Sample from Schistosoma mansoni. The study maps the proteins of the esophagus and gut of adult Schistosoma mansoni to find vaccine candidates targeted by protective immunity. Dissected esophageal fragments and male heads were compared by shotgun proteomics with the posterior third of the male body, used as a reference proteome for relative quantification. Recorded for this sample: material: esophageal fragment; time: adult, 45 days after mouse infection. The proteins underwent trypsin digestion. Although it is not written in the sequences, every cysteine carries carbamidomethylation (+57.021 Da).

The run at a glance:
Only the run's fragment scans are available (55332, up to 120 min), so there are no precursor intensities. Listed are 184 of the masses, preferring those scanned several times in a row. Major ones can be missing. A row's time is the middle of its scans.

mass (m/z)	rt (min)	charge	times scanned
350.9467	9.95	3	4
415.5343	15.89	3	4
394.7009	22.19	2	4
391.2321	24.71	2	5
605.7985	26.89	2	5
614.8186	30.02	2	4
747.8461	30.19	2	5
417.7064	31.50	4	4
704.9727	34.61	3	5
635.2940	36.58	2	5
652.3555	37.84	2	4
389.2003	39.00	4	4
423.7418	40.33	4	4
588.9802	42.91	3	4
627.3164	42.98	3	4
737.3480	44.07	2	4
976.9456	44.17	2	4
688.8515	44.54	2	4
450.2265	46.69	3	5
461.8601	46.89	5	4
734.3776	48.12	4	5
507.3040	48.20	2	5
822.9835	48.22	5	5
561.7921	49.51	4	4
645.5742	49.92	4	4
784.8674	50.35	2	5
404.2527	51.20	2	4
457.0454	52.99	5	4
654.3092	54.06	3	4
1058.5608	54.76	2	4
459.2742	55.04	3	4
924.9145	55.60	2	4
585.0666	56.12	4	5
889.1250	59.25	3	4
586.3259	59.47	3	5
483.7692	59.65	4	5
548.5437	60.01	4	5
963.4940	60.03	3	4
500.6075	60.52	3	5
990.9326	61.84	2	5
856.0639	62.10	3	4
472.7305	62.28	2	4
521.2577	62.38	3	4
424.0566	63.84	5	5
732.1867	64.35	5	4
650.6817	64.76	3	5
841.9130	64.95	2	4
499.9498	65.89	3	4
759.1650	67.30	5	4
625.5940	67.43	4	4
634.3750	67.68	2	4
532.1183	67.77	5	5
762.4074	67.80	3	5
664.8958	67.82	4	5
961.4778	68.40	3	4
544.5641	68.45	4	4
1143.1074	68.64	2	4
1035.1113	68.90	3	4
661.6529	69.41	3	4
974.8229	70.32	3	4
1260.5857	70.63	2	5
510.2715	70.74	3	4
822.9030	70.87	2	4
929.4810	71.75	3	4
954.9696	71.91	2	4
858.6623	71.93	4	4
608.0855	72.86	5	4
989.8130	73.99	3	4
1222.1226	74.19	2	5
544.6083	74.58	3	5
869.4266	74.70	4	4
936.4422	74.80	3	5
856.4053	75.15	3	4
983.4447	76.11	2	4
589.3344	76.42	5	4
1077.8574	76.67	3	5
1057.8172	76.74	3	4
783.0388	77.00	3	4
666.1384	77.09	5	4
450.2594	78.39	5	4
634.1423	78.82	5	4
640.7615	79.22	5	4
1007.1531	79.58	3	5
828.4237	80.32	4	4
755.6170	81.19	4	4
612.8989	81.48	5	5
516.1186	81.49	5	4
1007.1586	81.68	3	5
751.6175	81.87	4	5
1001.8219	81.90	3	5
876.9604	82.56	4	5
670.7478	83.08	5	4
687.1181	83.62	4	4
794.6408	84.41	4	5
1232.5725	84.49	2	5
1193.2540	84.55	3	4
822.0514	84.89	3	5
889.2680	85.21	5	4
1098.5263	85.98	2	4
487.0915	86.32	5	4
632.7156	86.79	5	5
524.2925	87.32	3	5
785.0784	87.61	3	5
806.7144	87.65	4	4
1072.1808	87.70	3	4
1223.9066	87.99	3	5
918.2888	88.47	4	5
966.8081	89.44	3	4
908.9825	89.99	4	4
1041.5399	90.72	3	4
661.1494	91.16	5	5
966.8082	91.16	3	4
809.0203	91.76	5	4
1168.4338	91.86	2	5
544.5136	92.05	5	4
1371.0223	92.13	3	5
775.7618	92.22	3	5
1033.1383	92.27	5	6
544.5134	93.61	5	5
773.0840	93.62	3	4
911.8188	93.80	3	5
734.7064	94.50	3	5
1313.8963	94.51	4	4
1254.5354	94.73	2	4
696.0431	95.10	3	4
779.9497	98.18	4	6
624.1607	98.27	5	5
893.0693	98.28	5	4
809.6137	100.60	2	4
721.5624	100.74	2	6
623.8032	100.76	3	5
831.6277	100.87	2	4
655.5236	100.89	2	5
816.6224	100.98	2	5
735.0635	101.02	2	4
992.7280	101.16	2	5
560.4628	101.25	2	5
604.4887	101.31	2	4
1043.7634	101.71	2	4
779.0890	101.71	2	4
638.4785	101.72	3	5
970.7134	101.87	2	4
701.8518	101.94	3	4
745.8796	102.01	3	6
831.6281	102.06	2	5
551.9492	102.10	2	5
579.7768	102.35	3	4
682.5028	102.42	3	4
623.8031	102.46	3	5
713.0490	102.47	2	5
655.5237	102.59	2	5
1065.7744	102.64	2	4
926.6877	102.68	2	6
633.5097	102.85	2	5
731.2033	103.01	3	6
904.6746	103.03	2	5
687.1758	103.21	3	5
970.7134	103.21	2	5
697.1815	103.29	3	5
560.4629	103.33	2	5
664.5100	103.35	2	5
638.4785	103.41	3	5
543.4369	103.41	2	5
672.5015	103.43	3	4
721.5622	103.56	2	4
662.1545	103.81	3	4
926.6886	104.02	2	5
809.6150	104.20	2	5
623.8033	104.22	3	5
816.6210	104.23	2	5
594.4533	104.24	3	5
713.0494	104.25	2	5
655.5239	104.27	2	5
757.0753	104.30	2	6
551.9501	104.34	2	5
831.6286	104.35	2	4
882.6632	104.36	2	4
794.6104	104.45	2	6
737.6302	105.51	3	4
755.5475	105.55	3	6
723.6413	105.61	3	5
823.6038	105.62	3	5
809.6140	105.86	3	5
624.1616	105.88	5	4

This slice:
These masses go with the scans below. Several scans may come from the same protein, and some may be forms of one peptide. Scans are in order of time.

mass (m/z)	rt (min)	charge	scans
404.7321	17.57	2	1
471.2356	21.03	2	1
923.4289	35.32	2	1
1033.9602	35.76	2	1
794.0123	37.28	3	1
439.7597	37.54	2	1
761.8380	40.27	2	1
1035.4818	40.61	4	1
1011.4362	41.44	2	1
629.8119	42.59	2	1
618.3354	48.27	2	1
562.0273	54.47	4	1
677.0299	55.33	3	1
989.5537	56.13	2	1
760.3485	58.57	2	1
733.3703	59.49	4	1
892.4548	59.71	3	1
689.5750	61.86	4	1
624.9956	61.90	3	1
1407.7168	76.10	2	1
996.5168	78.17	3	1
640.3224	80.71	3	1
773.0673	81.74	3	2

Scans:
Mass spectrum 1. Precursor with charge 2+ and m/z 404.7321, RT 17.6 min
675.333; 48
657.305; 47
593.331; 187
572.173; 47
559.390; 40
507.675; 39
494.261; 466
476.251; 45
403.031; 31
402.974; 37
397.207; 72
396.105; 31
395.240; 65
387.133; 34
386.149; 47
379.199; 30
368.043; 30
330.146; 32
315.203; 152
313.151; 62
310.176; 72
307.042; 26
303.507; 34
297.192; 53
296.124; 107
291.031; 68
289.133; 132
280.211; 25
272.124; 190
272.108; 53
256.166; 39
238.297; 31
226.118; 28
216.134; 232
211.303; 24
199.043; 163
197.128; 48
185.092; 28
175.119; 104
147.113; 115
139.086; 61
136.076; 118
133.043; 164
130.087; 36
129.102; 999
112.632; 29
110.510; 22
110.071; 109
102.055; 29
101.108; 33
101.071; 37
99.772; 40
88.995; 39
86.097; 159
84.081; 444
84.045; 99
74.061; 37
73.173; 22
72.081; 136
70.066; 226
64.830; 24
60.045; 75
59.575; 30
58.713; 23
Fragment matches: 129.102 y(1)-H2O | 494.261 y(4) | 84.081 K-NH3 immonium | 216.134 b(2) | 70.066 P immonium | 593.331 y(5) | 315.203 b(3) | 72.081 V immonium | 136.076 Y immonium | 147.113 y(1) | 60.045 a(1) | 397.207 y(3) | 310.176 y(2) | 297.192 b(3)-H2O | 476.251 y(4)-H2O | 130.087 y(1)-NH3 | 101.108 K immonium | 379.199 y(3)-H2O
Ranked matches:
  SKVPSYK - 0.99
Protein: Venom allergen-like (VAL) 13 protein (G4V6N0)

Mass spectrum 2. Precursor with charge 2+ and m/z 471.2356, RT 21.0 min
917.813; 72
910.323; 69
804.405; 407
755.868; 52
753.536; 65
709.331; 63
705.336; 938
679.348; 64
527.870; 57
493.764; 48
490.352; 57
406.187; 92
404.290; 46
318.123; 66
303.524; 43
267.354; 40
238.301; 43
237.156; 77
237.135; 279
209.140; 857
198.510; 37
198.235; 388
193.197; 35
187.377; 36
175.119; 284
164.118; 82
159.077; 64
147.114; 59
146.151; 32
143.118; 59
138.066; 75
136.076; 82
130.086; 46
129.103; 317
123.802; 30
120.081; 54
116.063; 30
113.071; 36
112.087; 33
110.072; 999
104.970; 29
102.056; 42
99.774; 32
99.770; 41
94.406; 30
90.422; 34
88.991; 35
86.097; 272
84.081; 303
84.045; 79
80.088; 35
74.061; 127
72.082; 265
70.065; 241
Fragment matches: 110.072 H immonium | 705.336 y(6) | 209.140 a(2) | 804.405 y(7) | 175.119 y(1) | 237.135 b(2) | 86.097 L/I immonium | 72.082 V immonium | 406.187 y(3) | 84.045 E-H2O immonium | 318.123 y(2)-NH3 | 102.056 E immonium | 112.087 R-NH3 immonium
Ranked matches:
  HVGLEACR - 0.98
Protein: Vinculin (A0A5K4F2D8)

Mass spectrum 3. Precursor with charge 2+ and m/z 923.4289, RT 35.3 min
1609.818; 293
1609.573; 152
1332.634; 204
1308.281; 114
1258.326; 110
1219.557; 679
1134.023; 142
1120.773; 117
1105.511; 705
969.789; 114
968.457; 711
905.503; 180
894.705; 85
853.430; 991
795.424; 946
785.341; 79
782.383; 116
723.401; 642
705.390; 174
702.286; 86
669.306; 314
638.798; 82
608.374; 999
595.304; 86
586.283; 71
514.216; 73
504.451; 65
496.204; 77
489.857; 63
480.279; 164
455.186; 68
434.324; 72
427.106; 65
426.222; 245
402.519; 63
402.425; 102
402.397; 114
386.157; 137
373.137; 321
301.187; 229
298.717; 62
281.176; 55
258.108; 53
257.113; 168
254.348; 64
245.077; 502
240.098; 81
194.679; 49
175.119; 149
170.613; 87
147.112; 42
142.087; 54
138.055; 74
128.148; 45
Fragment matches: 853.430 y(7) | 968.457 y(8) | 1105.511 y(9) | 1219.557 y(10) | 245.077 internal DE | 373.137 internal DEQ | 669.306 y(5) | 426.222 y(3) | 1332.634 y(11) | 257.113 b(2) | 175.119 y(1) | 386.157 b(3) | 240.098 internal EQ-H2O | 496.204 b(4)-H2O | 514.216 b(4) | 142.087 b(1) | 258.108 internal EQ
Ranked matches:
  (ac)-VDEQLNHDALNEHNR - 0.99
Protein: Venom allergen-like (VAL) 13 protein (G4V6N0)

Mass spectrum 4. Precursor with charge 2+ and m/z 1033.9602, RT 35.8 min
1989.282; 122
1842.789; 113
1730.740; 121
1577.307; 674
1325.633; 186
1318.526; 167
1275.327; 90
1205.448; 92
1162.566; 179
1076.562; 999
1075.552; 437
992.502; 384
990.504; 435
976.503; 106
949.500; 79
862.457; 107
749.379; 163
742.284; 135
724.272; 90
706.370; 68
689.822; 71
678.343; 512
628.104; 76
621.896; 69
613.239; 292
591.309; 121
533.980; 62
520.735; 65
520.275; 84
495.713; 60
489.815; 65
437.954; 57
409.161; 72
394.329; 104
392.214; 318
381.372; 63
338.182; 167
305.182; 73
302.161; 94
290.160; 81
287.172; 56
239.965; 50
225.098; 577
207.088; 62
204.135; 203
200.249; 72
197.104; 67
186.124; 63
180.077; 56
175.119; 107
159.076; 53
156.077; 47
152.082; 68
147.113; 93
Fragment matches: 225.098 b(2) | 678.343 y(7) | 392.214 y(4) | 613.239 b(5) | 204.135 y(2) | 1325.633 y(13) | 1162.566 y(12) | 1318.526 b(11) | 338.182 b(3) | 749.379 y(8) | 742.284 b(6) | 591.309 y(6) | 862.457 y(9) | 976.503 y(10) | 147.113 y(1) | 1205.448 b(10) | 724.272 b(6)-H2O | 520.275 y(5) | 305.182 y(3) | 197.104 a(2) | 186.124 y(2)-H2O | 207.088 b(2)-H2O | 287.172 y(3)-H2O | 159.076 internal AS
Ranked matches:
  HSICDEYGENLASAQSTGK - 0.99
Protein: Venom allergen-like (VAL) 13 protein (G4V6N0)

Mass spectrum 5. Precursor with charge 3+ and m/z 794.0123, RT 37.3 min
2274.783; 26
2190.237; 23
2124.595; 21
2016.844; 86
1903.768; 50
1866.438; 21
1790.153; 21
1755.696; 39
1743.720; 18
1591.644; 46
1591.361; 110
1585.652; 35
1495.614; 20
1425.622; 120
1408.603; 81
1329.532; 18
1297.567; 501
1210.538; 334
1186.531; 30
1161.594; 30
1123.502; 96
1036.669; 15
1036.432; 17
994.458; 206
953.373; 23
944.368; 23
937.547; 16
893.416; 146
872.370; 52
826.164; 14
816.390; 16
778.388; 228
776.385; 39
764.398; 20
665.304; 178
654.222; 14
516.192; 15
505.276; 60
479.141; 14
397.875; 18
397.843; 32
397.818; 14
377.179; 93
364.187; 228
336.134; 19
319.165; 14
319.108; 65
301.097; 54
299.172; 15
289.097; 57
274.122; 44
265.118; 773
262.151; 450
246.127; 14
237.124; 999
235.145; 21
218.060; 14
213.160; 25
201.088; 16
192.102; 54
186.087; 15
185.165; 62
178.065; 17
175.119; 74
Fragment matches: 237.124 a(2) | 265.118 b(2) | 1297.567 y(11) | 262.151 y(2) | 1210.538 y(10) | 364.187 b(3) | 778.388 y(6) | 994.458 y(8) | 665.304 y(5) | 893.416 y(7) | 1425.622 y(12) | 1123.502 y(9) | 377.179 y(3) | 2016.844 y(17) | 1408.603 y(12)-NH3 | 175.119 y(1) | 319.108 internal CGT | 185.165 internal VL-CO | 505.276 y(4) | 289.097 internal CQ | 301.097 internal CGT-H2O | 872.370 y(15)^2 | 1903.768 y(16) | 274.122 internal LC | 1585.652 y(13) | 213.160 internal VL | 1743.720 y(15) | 479.141 internal CGTC | 246.127 internal LC-CO | 218.060 internal CG
Ranked matches:
  TYVLCGTCQSSETDLCKDSR - 0.99
Protein: Eukaryotic translation initiation factor 2 subunit 2 (C4QPK4)

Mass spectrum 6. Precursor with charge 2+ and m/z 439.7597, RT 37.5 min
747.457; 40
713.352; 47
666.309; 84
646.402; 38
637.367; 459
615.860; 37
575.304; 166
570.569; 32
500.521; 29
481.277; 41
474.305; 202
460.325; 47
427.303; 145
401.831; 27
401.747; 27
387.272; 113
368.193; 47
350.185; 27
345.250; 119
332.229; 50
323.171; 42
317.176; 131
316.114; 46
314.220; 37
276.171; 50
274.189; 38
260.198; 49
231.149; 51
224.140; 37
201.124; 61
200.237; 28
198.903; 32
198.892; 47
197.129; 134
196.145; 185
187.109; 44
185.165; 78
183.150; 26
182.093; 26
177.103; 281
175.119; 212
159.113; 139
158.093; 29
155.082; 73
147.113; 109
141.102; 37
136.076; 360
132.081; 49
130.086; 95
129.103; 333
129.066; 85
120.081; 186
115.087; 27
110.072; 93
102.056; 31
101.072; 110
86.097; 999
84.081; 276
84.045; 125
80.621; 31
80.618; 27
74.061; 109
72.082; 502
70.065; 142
Fragment matches: 86.097 L/I immonium | 72.082 V immonium | 637.367 y(5) | 136.076 Y immonium | 175.119 y(1) | 474.305 y(4) | 84.045 Q-NH3 immonium | 387.272 y(3) | 101.072 a(1) | 201.124 internal SI | 274.189 y(2) | 224.140 b(2)-H2O | 158.093 y(1)-NH3
Ranked matches:
  QIYSIVR - 0.99
Protein: Vinculin (A0A5K4F2D8)

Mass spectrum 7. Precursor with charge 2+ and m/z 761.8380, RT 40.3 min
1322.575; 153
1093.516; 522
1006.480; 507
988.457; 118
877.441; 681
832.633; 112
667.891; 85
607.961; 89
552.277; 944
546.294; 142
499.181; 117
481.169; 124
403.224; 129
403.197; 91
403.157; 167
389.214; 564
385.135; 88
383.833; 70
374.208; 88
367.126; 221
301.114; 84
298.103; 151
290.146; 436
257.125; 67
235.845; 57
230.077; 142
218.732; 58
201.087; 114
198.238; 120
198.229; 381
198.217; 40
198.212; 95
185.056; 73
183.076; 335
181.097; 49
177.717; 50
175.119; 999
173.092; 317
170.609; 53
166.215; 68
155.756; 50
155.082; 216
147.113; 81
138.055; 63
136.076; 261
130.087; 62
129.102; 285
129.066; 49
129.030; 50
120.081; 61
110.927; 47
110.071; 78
Fragment matches: 175.119 y(1) | 552.277 y(4) | 877.441 y(7) | 389.214 y(3) | 1093.516 y(9) | 1006.480 y(8) | 290.146 y(2) | 183.076 b(2)-H2O | 173.092 a(2) | 136.076 Y immonium | 1322.575 y(11) | 298.103 b(3)-H2O | 230.077 internal DN | 499.181 b(5)-H2O | 201.087 b(2) | 374.208 internal PLY | 301.114 internal ADN
Ranked matches:
  EADNSEDPLYVDR - 0.99
Protein: Vinculin (A0A5K4F2D8)

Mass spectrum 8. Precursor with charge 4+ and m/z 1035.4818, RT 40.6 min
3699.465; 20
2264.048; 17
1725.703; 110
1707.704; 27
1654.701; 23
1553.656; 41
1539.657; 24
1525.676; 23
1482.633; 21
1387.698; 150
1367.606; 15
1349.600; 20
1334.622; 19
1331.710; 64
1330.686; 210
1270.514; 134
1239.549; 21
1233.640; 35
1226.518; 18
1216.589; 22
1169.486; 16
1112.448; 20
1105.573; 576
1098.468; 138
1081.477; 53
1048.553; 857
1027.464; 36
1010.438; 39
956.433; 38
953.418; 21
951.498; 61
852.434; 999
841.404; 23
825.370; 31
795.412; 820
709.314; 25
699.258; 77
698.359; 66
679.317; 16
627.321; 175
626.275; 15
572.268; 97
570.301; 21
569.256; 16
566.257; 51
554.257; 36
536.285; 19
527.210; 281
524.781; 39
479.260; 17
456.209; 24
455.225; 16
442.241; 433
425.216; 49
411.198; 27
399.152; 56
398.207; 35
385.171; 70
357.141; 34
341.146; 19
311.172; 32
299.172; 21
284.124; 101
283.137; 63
Fragment matches: nothing assigned
Ranked matches: unidentified

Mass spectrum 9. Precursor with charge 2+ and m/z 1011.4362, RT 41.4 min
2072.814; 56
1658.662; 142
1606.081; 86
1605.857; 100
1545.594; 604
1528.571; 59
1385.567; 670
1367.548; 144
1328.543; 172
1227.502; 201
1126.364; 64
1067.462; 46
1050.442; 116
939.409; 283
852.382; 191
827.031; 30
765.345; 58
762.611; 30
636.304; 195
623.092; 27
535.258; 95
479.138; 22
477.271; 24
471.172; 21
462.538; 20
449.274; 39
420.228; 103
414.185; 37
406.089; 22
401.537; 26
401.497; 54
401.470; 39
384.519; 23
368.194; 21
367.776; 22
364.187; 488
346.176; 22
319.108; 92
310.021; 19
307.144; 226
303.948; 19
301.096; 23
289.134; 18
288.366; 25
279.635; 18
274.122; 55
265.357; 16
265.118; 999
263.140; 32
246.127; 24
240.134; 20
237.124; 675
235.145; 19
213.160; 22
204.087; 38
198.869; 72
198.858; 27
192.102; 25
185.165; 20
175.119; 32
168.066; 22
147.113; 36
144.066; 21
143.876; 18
Against scan 5, this peptide measures about 358.16 Da lighter. Recurring here: scan 5's b(2) and b(3). Shifted by that mass: scan 5's y(4) to 147.113 (y(1) here), y(5) to 307.144 (y(2) here), y(6) to 420.228 (y(3) here), y(7) to 535.258 (y(4) here), y(8) to 636.304 (y(5) here).
Fragment matches: 265.118 b(2) | 237.124 a(2) | 1385.567 y(12) | 1545.594 y(13) | 364.187 b(3) | 939.409 y(8) | 307.144 y(2) | 1227.502 y(10) | 636.304 y(5) | 852.382 y(7) | 1328.543 y(11) | 1367.548 y(12)-H2O | 1050.442 y(9)-NH3 | 420.228 y(3) | 535.258 y(4) | 319.108 internal CGT | 1528.571 y(13)-NH3 | 765.345 y(6) | 274.122 internal LC | 1067.462 y(9) | 449.274 a(4) | 147.113 y(1) | 263.140 internal YV | 477.271 b(4) | 246.127 internal LC-CO | 301.096 internal CGT-H2O | 213.160 internal VL | 346.176 b(3)-H2O | 479.138 internal CGTC | 185.165 internal VL-CO | 235.145 internal YV-CO | 289.134 y(2)-H2O
Ranked matches:
  TYVLCGTCQSSETDLCK - 0.99
Protein: Eukaryotic translation initiation factor 2 subunit 2 (C4QPK4)

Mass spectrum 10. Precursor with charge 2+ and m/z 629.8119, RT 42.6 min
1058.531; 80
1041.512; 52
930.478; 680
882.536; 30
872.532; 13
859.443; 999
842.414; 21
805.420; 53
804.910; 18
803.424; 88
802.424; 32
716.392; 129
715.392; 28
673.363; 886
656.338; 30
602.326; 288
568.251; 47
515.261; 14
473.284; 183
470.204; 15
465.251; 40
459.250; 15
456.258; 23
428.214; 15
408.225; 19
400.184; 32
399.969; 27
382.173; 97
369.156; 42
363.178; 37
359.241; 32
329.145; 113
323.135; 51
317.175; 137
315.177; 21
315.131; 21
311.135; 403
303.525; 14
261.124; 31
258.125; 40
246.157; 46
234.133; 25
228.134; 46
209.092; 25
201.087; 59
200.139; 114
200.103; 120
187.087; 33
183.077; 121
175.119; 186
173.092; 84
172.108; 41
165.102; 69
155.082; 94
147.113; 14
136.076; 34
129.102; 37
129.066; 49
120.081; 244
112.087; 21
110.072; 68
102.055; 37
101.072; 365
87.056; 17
Fragment matches: 859.443 y(7) | 673.363 y(6) | 930.478 y(8) | 311.135 b(3)-H2O | 101.072 Q immonium | 602.326 y(5) | 175.119 y(1) | 473.284 y(4) | 183.077 b(2)-H2O | 200.103 internal AQ | 200.139 internal NL-CO | 329.145 b(3) | 382.173 b(4)-H2O | 173.092 a(2) | 1058.531 y(9) | 201.087 b(2) | 1041.512 y(9)-NH3 | 568.251 b(5)-H2O | 228.134 internal NL | 246.157 y(2) | 172.108 internal AQ-CO | 258.125 internal AW | 102.055 a(1) | 400.184 b(4) | 359.241 y(3) | 656.338 y(6)-NH3 | 456.258 y(4)-NH3 | 112.087 R-NH3 immonium | 315.131 internal AEN | 842.414 y(7)-NH3 | 87.056 N immonium | 428.214 internal AENL
Ranked matches:
  EAQAWAENLAR - 0.99
Protein: Venom allergen-like (VAL) 13 protein (G4V6N0)

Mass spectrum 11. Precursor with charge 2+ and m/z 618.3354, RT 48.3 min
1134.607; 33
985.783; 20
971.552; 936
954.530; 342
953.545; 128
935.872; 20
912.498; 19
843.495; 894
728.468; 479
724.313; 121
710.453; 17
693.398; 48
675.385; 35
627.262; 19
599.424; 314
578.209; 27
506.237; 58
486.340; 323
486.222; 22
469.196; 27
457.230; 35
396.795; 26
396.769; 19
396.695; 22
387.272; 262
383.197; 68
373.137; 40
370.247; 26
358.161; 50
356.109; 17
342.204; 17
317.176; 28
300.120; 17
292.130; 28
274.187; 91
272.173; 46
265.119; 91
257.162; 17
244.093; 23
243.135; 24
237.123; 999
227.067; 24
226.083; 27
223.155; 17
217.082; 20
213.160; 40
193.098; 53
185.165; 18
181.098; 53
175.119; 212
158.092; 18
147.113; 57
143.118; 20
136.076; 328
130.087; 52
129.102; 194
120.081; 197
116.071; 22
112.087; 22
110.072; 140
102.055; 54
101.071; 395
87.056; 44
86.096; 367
Fragment matches: 237.123 a(2) | 971.552 y(8) | 843.495 y(7) | 728.468 y(6) | 101.071 Q immonium | 86.096 L/I immonium | 954.530 y(8)-NH3 | 136.076 Y immonium | 486.340 y(4) | 599.424 y(5) | 387.272 y(3) | 175.119 y(1) | 953.545 y(8)-H2O | 265.119 b(2) | 274.187 y(2) | 102.055 E immonium | 358.161 internal DEL | 373.137 internal QDE | 213.160 internal LV | 457.230 internal DELV | 1134.607 y(9) | 292.130 internal YQ | 370.247 y(3)-NH3 | 243.135 internal EL | 244.093 internal QD | 486.222 internal QDEL | 112.087 R-NH3 immonium | 185.165 internal LV-CO | 158.092 y(1)-NH3 | 257.162 y(2)-NH3 | 710.453 y(6)-H2O | 342.204 internal ELV
Ranked matches:
  TYQDELVIVR - 0.99
Protein: Venom allergen-like (VAL) 13 protein (G4V6N0)

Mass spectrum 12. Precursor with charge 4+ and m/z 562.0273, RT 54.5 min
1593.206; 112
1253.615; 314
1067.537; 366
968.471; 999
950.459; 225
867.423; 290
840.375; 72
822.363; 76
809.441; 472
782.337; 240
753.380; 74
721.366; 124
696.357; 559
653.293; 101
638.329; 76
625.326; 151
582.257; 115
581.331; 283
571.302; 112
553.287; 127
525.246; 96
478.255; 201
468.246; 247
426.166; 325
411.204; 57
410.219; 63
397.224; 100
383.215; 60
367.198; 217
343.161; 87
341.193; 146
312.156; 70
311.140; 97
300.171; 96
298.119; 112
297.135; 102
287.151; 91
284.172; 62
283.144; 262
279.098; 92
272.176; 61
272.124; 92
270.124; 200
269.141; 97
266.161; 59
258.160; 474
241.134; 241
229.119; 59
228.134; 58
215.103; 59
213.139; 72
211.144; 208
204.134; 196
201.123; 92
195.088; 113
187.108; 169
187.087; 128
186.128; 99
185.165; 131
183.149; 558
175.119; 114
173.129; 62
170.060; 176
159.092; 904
Fragment matches: 968.471 y(8) | 159.092 W immonium | 183.149 internal PI-CO | 1067.537 y(9) | 426.166 b(3) | 1253.615 y(10) | 867.423 y(7) | 283.144 a(2) | 782.337 b(7) | 950.459 y(8)-H2O | 211.144 internal PI | 478.255 y(4) | 187.108 internal DV-CO | 625.326 y(5) | 341.193 y(3) | 582.257 b(5) | 195.088 internal HG | 653.293 b(6) | 397.224 internal PIW | 311.140 b(2) | 300.171 internal IW | 272.124 internal DVG | 279.098 internal YD | 201.123 internal VT | 343.161 internal DVGA | 753.380 y(6) | 284.172 y(2) | 173.129 internal VT-CO | 272.176 internal IW-CO | 266.161 y(2)-H2O | 215.103 internal DV | 228.134 internal VGA
Ranked matches:
  FYDVGAEPIWVTNQFHGHK - 0.99
Protein: Ecto-phosphodiesterase (PDE, C4QCZ2)

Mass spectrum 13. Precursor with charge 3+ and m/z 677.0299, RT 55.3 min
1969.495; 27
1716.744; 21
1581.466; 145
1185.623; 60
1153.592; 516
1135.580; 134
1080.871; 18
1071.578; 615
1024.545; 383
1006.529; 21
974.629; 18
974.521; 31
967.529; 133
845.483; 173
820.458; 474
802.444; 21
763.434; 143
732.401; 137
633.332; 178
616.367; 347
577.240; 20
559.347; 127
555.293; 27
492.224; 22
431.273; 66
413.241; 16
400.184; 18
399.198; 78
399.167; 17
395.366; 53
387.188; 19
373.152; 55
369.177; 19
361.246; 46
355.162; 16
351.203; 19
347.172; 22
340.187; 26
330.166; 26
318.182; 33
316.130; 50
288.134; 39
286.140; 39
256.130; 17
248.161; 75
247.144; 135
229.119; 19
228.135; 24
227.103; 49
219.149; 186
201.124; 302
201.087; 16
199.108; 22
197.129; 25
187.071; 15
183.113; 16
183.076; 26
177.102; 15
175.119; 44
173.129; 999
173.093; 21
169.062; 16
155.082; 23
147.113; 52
Fragment matches: 1071.578 y(9) | 219.149 a(2) | 633.332 y(5) | 845.483 y(7) | 732.401 y(6) | 247.144 b(2) | 431.273 y(3) | 1185.623 y(10) | 175.119 y(1) | 286.140 internal LGD | 318.182 b(3) | 974.521 y(8) | 340.187 internal PEL | 347.172 internal FAQ | 400.184 internal GDLN
Ranked matches:
  VFAQLGDLNPELVSDQKR - 0.99
Protein: Eukaryotic translation initiation factor 2 subunit 2 (C4QPK4)
Looks chimeric with: TVEGFGFGPTLTK, 2+, precursor 677.36. Ions: 147.113 y(1) | 201.124 b(2) | 248.161 y(2) | 330.166 b(3) | 361.246 y(3) | 387.188 b(4) | 559.347 y(5) | 616.367 y(6) | 763.434 y(7) | 820.458 y(8) | 967.529 y(9) | 1024.545 y(10) | 1153.592 y(11)

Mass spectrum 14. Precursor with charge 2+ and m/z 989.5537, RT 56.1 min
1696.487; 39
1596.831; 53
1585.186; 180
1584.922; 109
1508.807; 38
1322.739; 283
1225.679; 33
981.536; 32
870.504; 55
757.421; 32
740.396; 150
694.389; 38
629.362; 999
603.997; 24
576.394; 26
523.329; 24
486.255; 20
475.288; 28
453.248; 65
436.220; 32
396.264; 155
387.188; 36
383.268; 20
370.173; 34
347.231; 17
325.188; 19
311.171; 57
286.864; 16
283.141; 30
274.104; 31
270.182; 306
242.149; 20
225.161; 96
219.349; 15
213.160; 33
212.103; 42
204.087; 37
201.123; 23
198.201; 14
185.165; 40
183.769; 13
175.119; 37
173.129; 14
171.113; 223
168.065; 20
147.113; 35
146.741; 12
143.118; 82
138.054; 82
Fragment matches: 629.362 y(7) | 270.182 b(3) | 1322.739 y(13) | 171.113 b(2) | 740.396 y(8)-NH3 | 143.118 a(2) | 453.248 internal PNLQ | 870.504 y(9) | 212.103 internal PN | 185.165 internal VL-CO | 694.389 internal PNLQLQ | 1508.807 y(15) | 387.188 internal LSAD | 147.113 y(1) | 370.173 internal PGGAS | 213.160 internal VL | 981.536 y(10)-NH3 | 757.421 y(8) | 274.104 internal SAD | 283.141 internal QPG | 475.288 y(5) | 523.329 b(6)-H2O | 201.123 internal LS | 242.149 internal LQ | 383.268 b(4) | 325.188 internal PNL | 347.231 y(3) | 173.129 internal LS-CO
Ranked matches:
  AVVLSADPNLQLQPGGASLK - 0.99
Protein: Vinculin (A0A5K4F2D8)

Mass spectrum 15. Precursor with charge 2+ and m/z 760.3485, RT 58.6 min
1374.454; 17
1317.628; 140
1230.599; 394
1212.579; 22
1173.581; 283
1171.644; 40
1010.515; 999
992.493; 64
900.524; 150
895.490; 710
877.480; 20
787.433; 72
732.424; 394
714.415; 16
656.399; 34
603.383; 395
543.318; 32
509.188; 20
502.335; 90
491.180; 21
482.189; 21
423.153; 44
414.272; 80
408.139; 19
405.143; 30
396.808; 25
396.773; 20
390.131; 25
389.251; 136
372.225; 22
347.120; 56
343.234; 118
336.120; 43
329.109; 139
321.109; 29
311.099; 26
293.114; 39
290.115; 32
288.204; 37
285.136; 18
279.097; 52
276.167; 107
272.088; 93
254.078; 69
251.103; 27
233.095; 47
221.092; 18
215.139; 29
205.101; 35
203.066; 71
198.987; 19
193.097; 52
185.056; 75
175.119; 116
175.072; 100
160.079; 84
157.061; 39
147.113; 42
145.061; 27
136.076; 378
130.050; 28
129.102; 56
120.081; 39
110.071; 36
Fragment matches: 1010.515 y(8) | 895.490 y(7) | 603.383 y(5) | 732.424 y(6) | 1230.599 y(10) | 136.076 Y immonium | 1173.581 y(9) | 1317.628 y(11) | 329.109 b(4)-H2O | 389.251 y(3) | 175.119 y(1) | 276.167 y(2) | 175.072 a(2) | 272.088 b(3)-H2O | 502.335 y(4) | 185.056 b(2)-H2O | 203.066 b(2) | 347.120 b(4) | 193.097 internal GY-CO | 279.097 internal YD | 423.153 internal SGYD | 336.120 internal GYD | 293.114 internal YE | 215.139 internal TL | 251.103 internal YD-CO | 145.061 internal SG | 390.131 internal DYE-H2O | 1212.579 y(10)-H2O | 372.225 y(3)-NH3 | 877.480 y(7)-H2O | 509.188 internal DYET | 408.139 internal DYE | 221.092 internal GY | 714.415 y(6)-H2O
Ranked matches:
  DSSGYDYETLLTR - 0.99
Protein: Eukaryotic translation initiation factor 2 subunit 2 (C4QPK4)
Looks chimeric with: MTDDGVLMLEAPVK, 2+, precursor 759.88. Ions: 147.113 y(1) | 233.095 b(2) | 343.234 y(3) | 414.272 y(4) | 656.399 y(6) | 787.433 y(7) | 900.524 y(8) | 1171.644 y(11)

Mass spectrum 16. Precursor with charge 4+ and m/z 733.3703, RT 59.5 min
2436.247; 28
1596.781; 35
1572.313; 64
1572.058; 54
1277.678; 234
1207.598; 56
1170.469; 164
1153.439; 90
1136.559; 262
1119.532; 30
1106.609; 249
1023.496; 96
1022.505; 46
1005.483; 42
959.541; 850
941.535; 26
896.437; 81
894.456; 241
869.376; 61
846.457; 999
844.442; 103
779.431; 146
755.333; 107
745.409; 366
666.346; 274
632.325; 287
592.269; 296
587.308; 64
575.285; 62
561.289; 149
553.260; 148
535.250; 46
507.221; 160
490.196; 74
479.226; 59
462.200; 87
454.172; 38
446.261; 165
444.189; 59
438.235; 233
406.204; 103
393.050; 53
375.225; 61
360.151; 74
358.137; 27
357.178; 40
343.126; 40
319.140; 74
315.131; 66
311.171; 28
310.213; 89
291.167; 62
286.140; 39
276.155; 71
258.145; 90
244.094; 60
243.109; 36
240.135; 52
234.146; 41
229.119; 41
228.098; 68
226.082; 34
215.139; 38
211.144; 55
Fragment matches: 632.325 b(11)-NH3^2 | 666.346 y(6) | 1136.559 y(10) | 894.456 y(8) | 438.235 y(4) | 553.260 y(5) | 779.431 y(7) | 310.213 internal PLV | 291.167 y(3) | 1207.598 y(11) | 535.250 y(5)-H2O | 1005.483 y(9)-NH3 | 234.146 y(2) | 357.178 internal QDI | 1119.532 y(10)-NH3 | 358.137 internal NQD
Ranked matches:
  AKPLVHDFKDETDNLANQDILDFGSK - 0.90
Protein: Eukaryotic translation initiation factor 2 subunit 2 (C4QPK4)

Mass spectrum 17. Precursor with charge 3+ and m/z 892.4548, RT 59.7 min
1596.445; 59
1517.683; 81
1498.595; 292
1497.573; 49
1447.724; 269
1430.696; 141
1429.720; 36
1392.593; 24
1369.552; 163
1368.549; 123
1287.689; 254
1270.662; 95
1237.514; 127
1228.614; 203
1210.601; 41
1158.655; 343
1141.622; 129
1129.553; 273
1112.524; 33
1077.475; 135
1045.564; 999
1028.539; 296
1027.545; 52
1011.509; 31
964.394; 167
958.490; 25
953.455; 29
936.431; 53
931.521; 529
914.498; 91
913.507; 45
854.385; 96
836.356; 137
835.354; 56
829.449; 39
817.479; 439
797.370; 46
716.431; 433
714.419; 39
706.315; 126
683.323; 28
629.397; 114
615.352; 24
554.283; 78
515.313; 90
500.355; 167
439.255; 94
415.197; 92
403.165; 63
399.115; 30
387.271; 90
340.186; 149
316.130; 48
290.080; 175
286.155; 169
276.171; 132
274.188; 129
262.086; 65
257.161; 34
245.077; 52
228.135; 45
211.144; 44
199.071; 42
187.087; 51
Fragment matches: 1045.564 y(9) | 931.521 y(8) | 817.479 y(7) | 716.431 y(6) | 1158.655 y(10) | 1028.539 y(9)-NH3 | 1129.553 b(10) | 1447.724 y(12) | 1287.689 y(11) | 1228.614 b(11) | 290.080 internal CE | 500.355 y(4) | 340.186 internal PIE | 1430.696 y(12)-NH3 | 276.171 b(2) | 1141.622 y(10)-NH3 | 274.188 y(2) | 629.397 y(5) | 1270.662 y(11)-NH3 | 439.255 internal PIEV | 914.498 y(8)-NH3 | 387.271 y(3) | 1517.683 b(13) | 554.283 internal PIEVD | 262.086 internal CE-CO | 403.165 internal CEL | 245.077 internal DE | 1027.545 y(9)-H2O | 228.135 internal LN | 913.507 y(8)-H2O | 211.144 internal PI | 1210.601 b(11)-H2O | 714.419 b(6) | 829.449 b(7) | 1429.720 y(12)-H2O | 257.161 y(2)-NH3 | 1112.524 b(10)-NH3 | 683.323 internal PIEVDE | 958.490 b(8) | 615.352 b(5)
Ranked matches:
  FKPIEVDENGVCELNNTSELIVR - 0.99
Protein: Eukaryotic translation initiation factor 2 subunit 2 (C4QPK4)
Looks chimeric with: VWEMCIEEGCWQR, 2+, precursor 891.88. Ions: 286.155 b(2) | 415.197 b(3) | 835.354 y(6) | 964.394 y(7) | 1077.475 y(8) | 1237.514 y(9) | 1368.549 y(10)

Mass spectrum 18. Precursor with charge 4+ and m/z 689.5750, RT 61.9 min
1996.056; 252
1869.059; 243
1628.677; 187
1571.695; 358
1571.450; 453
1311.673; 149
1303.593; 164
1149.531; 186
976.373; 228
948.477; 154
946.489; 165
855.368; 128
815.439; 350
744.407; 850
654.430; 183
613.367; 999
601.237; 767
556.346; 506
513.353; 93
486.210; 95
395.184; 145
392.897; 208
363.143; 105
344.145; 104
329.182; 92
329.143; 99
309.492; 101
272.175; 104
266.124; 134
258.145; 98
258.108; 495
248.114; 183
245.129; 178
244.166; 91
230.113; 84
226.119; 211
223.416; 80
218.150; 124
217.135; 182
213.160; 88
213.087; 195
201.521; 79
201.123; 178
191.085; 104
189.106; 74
Fragment matches: 613.367 y(6) | 744.407 y(7) | 601.237 b(6) | 556.346 y(5) | 815.439 y(8) | 976.373 b(9) | 226.119 internal PQ | 213.087 internal DP | 248.114 b(3)-H2O | 217.135 internal PF-CO | 245.129 internal PF | 201.123 y(2)-NH3 | 946.489 y(9) | 266.124 b(3) | 218.150 y(2) | 258.145 internal KE | 486.210 b(5)
Ranked matches:
  GAHGYDPDYKEMSPFLMAMGPQIAK isolated at M+1 - 0.90
Protein: Ecto-phosphodiesterase (PDE, C4QCZ2)

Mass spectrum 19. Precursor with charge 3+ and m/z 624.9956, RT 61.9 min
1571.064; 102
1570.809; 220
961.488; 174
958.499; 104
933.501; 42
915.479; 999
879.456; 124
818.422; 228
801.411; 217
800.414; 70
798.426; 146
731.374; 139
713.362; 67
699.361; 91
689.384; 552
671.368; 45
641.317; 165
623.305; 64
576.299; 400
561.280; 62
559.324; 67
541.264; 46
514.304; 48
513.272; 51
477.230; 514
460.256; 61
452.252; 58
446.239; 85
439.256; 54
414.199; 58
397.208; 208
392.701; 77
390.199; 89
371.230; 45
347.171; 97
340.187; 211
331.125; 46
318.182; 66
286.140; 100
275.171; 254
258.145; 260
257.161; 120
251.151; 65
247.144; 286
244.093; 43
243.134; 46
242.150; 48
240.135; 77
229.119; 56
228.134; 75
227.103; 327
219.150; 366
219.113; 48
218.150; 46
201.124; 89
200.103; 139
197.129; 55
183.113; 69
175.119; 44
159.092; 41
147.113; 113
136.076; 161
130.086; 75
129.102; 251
Compared with scan 13, this peptide measures about 156.10 Da lighter. The peaks in common include scan 13's b(2) and b(3). Shifted by that mass: scan 13's y(3) to 275.171 (y(2) here), y(5) to 477.230 (y(4) here), y(6) to 576.299 (y(5) here), y(7) to 689.384 (y(6) here), y(8) to 818.422 (y(7) here).
Fragment matches: 915.479 y(8) | 689.384 y(6) | 477.230 y(4) | 576.299 y(5) | 219.150 a(2) | 227.103 internal PE | 247.144 b(2) | 258.145 y(2)-NH3 | 275.171 y(2) | 129.102 y(1)-H2O | 818.422 y(7) | 340.187 internal PEL | 641.317 internal PELVSD | 200.103 internal AQ | 731.374 b(7) | 257.161 y(2)-H2O | 147.113 y(1) | 958.499 b(9) | 286.140 internal LGD | 347.171 internal FAQ | 201.124 internal DL-CO | 390.199 y(3) | 446.239 b(4) | 130.086 y(1)-NH3 | 228.134 internal LN | 800.414 y(7)-H2O | 713.362 b(7)-H2O | 559.324 b(5) | 318.182 b(3) | 460.256 internal FAQL | 414.199 internal QLGD | 229.119 internal DL | 439.256 internal PELV | 219.113 internal FA | 242.150 internal QL | 331.125 internal SDQ | 243.134 internal EL | 671.368 y(6)-H2O | 244.093 internal DQ
Ranked matches:
  VFAQLGDLNPELVSDQK - 0.99
Protein: Eukaryotic translation initiation factor 2 subunit 2 (C4QPK4)
Looks chimeric with: DRLQWVYIPLNTDNK, 3+, precursor 625.66. Ions: 699.361 b(5) | 798.426 b(6) | 801.411 y(7) | 961.488 b(7)

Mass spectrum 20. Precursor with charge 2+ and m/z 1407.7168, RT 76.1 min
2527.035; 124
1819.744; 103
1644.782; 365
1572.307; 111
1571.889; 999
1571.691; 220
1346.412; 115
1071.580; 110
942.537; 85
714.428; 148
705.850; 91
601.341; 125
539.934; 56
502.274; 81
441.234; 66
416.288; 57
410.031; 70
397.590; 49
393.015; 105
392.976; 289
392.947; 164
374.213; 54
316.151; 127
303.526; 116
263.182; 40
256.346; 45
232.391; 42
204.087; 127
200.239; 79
Fragment matches: 714.428 y(6) | 316.151 b(3) | 601.341 y(5) | 1071.580 y(9) | 942.537 y(8) | 502.274 y(4) | 441.234 internal PTLE | 374.213 y(3)
Ranked matches:
  ISDIPTLESTIDCGQIEEVIVQAQR - 0.90
Protein: Putative f1 (G4V672)

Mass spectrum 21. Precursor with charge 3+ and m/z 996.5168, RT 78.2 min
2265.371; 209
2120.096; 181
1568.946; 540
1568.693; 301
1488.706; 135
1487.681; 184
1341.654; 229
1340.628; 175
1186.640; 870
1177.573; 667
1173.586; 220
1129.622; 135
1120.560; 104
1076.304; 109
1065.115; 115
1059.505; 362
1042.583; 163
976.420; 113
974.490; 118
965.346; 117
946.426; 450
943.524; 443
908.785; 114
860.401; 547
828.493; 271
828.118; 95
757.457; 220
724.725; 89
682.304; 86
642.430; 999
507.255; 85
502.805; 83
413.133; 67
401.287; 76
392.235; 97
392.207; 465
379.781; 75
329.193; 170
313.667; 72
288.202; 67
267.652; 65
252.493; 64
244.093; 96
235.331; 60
Fragment matches: 642.430 y(6) | 1186.640 y(12) | 946.426 b(8) | 943.524 y(9) | 1059.505 b(9) | 828.493 y(8) | 1341.654 b(26)-H2O^2 | 757.457 y(7) | 1042.583 y(10) | 1129.622 y(11) | 244.093 b(2) | 401.287 y(3) | 288.202 y(2)
Ranked matches:
  DQSHLTTYILTELGTQGSVDAN(deam)GALLIR - 0.90
Protein: Eukaryotic translation initiation factor 2 subunit 2 (C4QPK4)

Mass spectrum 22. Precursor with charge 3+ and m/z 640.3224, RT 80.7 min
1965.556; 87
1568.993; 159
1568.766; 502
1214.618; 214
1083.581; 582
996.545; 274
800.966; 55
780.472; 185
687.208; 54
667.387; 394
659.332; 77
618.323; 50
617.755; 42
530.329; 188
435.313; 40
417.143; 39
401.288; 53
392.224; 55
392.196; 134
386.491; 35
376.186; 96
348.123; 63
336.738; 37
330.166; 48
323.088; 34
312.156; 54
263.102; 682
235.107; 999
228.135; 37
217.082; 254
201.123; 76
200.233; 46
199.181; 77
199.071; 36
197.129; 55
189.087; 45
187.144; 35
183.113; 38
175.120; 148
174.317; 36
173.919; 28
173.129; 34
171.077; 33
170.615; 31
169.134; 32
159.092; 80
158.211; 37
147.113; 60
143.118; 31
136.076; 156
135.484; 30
Fragment matches: 235.107 a(2) | 263.102 b(2) | 1083.581 y(9) | 667.387 y(5) | 996.545 y(8) | 217.082 internal SE | 1214.618 y(10) | 530.329 y(4) | 780.472 y(6) | 175.120 y(1) | 376.186 b(3) | 201.123 internal LS | 348.123 internal SEM | 312.156 internal LSE-H2O | 401.288 y(3) | 330.166 internal LSE | 189.087 internal SE-CO | 183.113 internal LS-H2O | 199.071 internal SE-H2O | 173.129 internal LS-CO
Ranked matches:
  DFLLSEMSSEIHEIIR - 0.99
Protein: Vinculin (A0A5K4F2D8)

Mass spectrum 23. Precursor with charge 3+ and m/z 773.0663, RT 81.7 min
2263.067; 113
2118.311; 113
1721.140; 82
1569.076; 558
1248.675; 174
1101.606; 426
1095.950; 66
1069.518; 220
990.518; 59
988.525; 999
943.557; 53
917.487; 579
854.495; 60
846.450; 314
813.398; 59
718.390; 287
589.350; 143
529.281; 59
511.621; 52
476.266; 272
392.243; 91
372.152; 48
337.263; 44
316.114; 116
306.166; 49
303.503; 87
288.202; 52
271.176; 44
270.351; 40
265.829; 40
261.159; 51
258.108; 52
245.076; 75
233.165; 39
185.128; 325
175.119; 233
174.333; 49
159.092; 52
Fragment matches: 988.525 y(9) | 917.487 y(8) | 1101.606 y(10) | 185.128 b(2) | 846.450 y(7) | 718.390 y(6) | 476.266 y(4) | 175.119 y(1) | 1069.518 b(11) | 1248.675 y(11) | 589.350 y(5) | 316.114 internal DEA | 245.076 internal DE | 813.398 b(8) | 258.108 internal QE | 288.202 y(2) | 261.159 internal FI | 372.152 internal DANA | 271.176 y(2)-NH3 | 233.165 internal FI-CO
Ranked matches:
  ALVDEAVDANAFIAAQEIGMLR - 0.99
Protein: Vinculin (A0A5K4F2D8)

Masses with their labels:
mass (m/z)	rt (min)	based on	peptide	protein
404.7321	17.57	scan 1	SKVPSYK	Venom allergen-like (VAL) 13 protein (G4V6N0)
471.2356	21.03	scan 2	HVGLEACR	Vinculin (A0A5K4F2D8)
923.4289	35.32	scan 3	(ac)-VDEQLNHDALNEHNR	Venom allergen-like (VAL) 13 protein (G4V6N0)
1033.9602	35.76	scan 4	HSICDEYGENLASAQSTGK	Venom allergen-like (VAL) 13 protein (G4V6N0)
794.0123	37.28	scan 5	TYVLCGTCQSSETDLCKDSR	Eukaryotic translation initiation factor 2 subunit 2 (C4QPK4)
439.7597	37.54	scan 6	QIYSIVR	Vinculin (A0A5K4F2D8)
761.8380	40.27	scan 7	EADNSEDPLYVDR	Vinculin (A0A5K4F2D8)
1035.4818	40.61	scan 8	not assigned	-
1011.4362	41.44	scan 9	TYVLCGTCQSSETDLCK	Eukaryotic translation initiation factor 2 subunit 2 (C4QPK4)
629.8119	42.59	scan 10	EAQAWAENLAR	Venom allergen-like (VAL) 13 protein (G4V6N0)
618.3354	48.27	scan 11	TYQDELVIVR	Venom allergen-like (VAL) 13 protein (G4V6N0)
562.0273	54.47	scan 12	FYDVGAEPIWVTNQFHGHK	PDE
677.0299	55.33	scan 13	VFAQLGDLNPELVSDQKR	Eukaryotic translation initiation factor 2 subunit 2 (C4QPK4)
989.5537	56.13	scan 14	AVVLSADPNLQLQPGGASLK	Vinculin (A0A5K4F2D8)
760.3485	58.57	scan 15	DSSGYDYETLLTR	Eukaryotic translation initiation factor 2 subunit 2 (C4QPK4)
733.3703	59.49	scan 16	AKPLVHDFKDETDNLANQDILDFGSK	Eukaryotic translation initiation factor 2 subunit 2 (C4QPK4)
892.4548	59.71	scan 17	FKPIEVDENGVCELNNTSELIVR	Eukaryotic translation initiation factor 2 subunit 2 (C4QPK4)
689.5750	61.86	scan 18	GAHGYDPDYKEMSPFLMAMGPQIAK isolated at M+1	PDE
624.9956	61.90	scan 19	VFAQLGDLNPELVSDQK	Eukaryotic translation initiation factor 2 subunit 2 (C4QPK4)
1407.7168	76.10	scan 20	ISDIPTLESTIDCGQIEEVIVQAQR	Putative f1 (G4V672)
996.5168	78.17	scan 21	DQSHLTTYILTELGTQGSVDAN(deam)GALLIR	Eukaryotic translation initiation factor 2 subunit 2 (C4QPK4)
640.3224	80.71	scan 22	DFLLSEMSSEIHEIIR	Vinculin (A0A5K4F2D8)
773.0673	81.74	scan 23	ALVDEAVDANAFIAAQEIGMLR	Vinculin (A0A5K4F2D8)

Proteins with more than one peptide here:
- Scans 1, 3, 4, 10 and 11: 5 peptides of Venom allergen-like (VAL) 13 protein (G4V6N0). These scans cover residues 2-16, 35-45, 51-69, 157-163 and 173-182 of its 236 residues.
- Scans 2, 6, 7, 14, 22 and 23: 6 peptides of Vinculin (A0A5K4F2D8). These scans cover residues 104-119, 293-300, 479-498, 521-542, 580-592 and 1115-1121 of its 1121 residues.
- Scans 5, 9, 13, 15, 16, 17, 19 and 21: 8 peptides of Eukaryotic translation initiation factor 2 subunit 2 (C4QPK4). These scans cover residues 16-41, 95-148, 180-207 and 225-244 of its 281 residues.
- Scans 12 and 18: 2 peptides of Ecto-phosphodiesterase (PDE, C4QCZ2). These scans cover residues 131-149 and 360-384 of its 458 residues.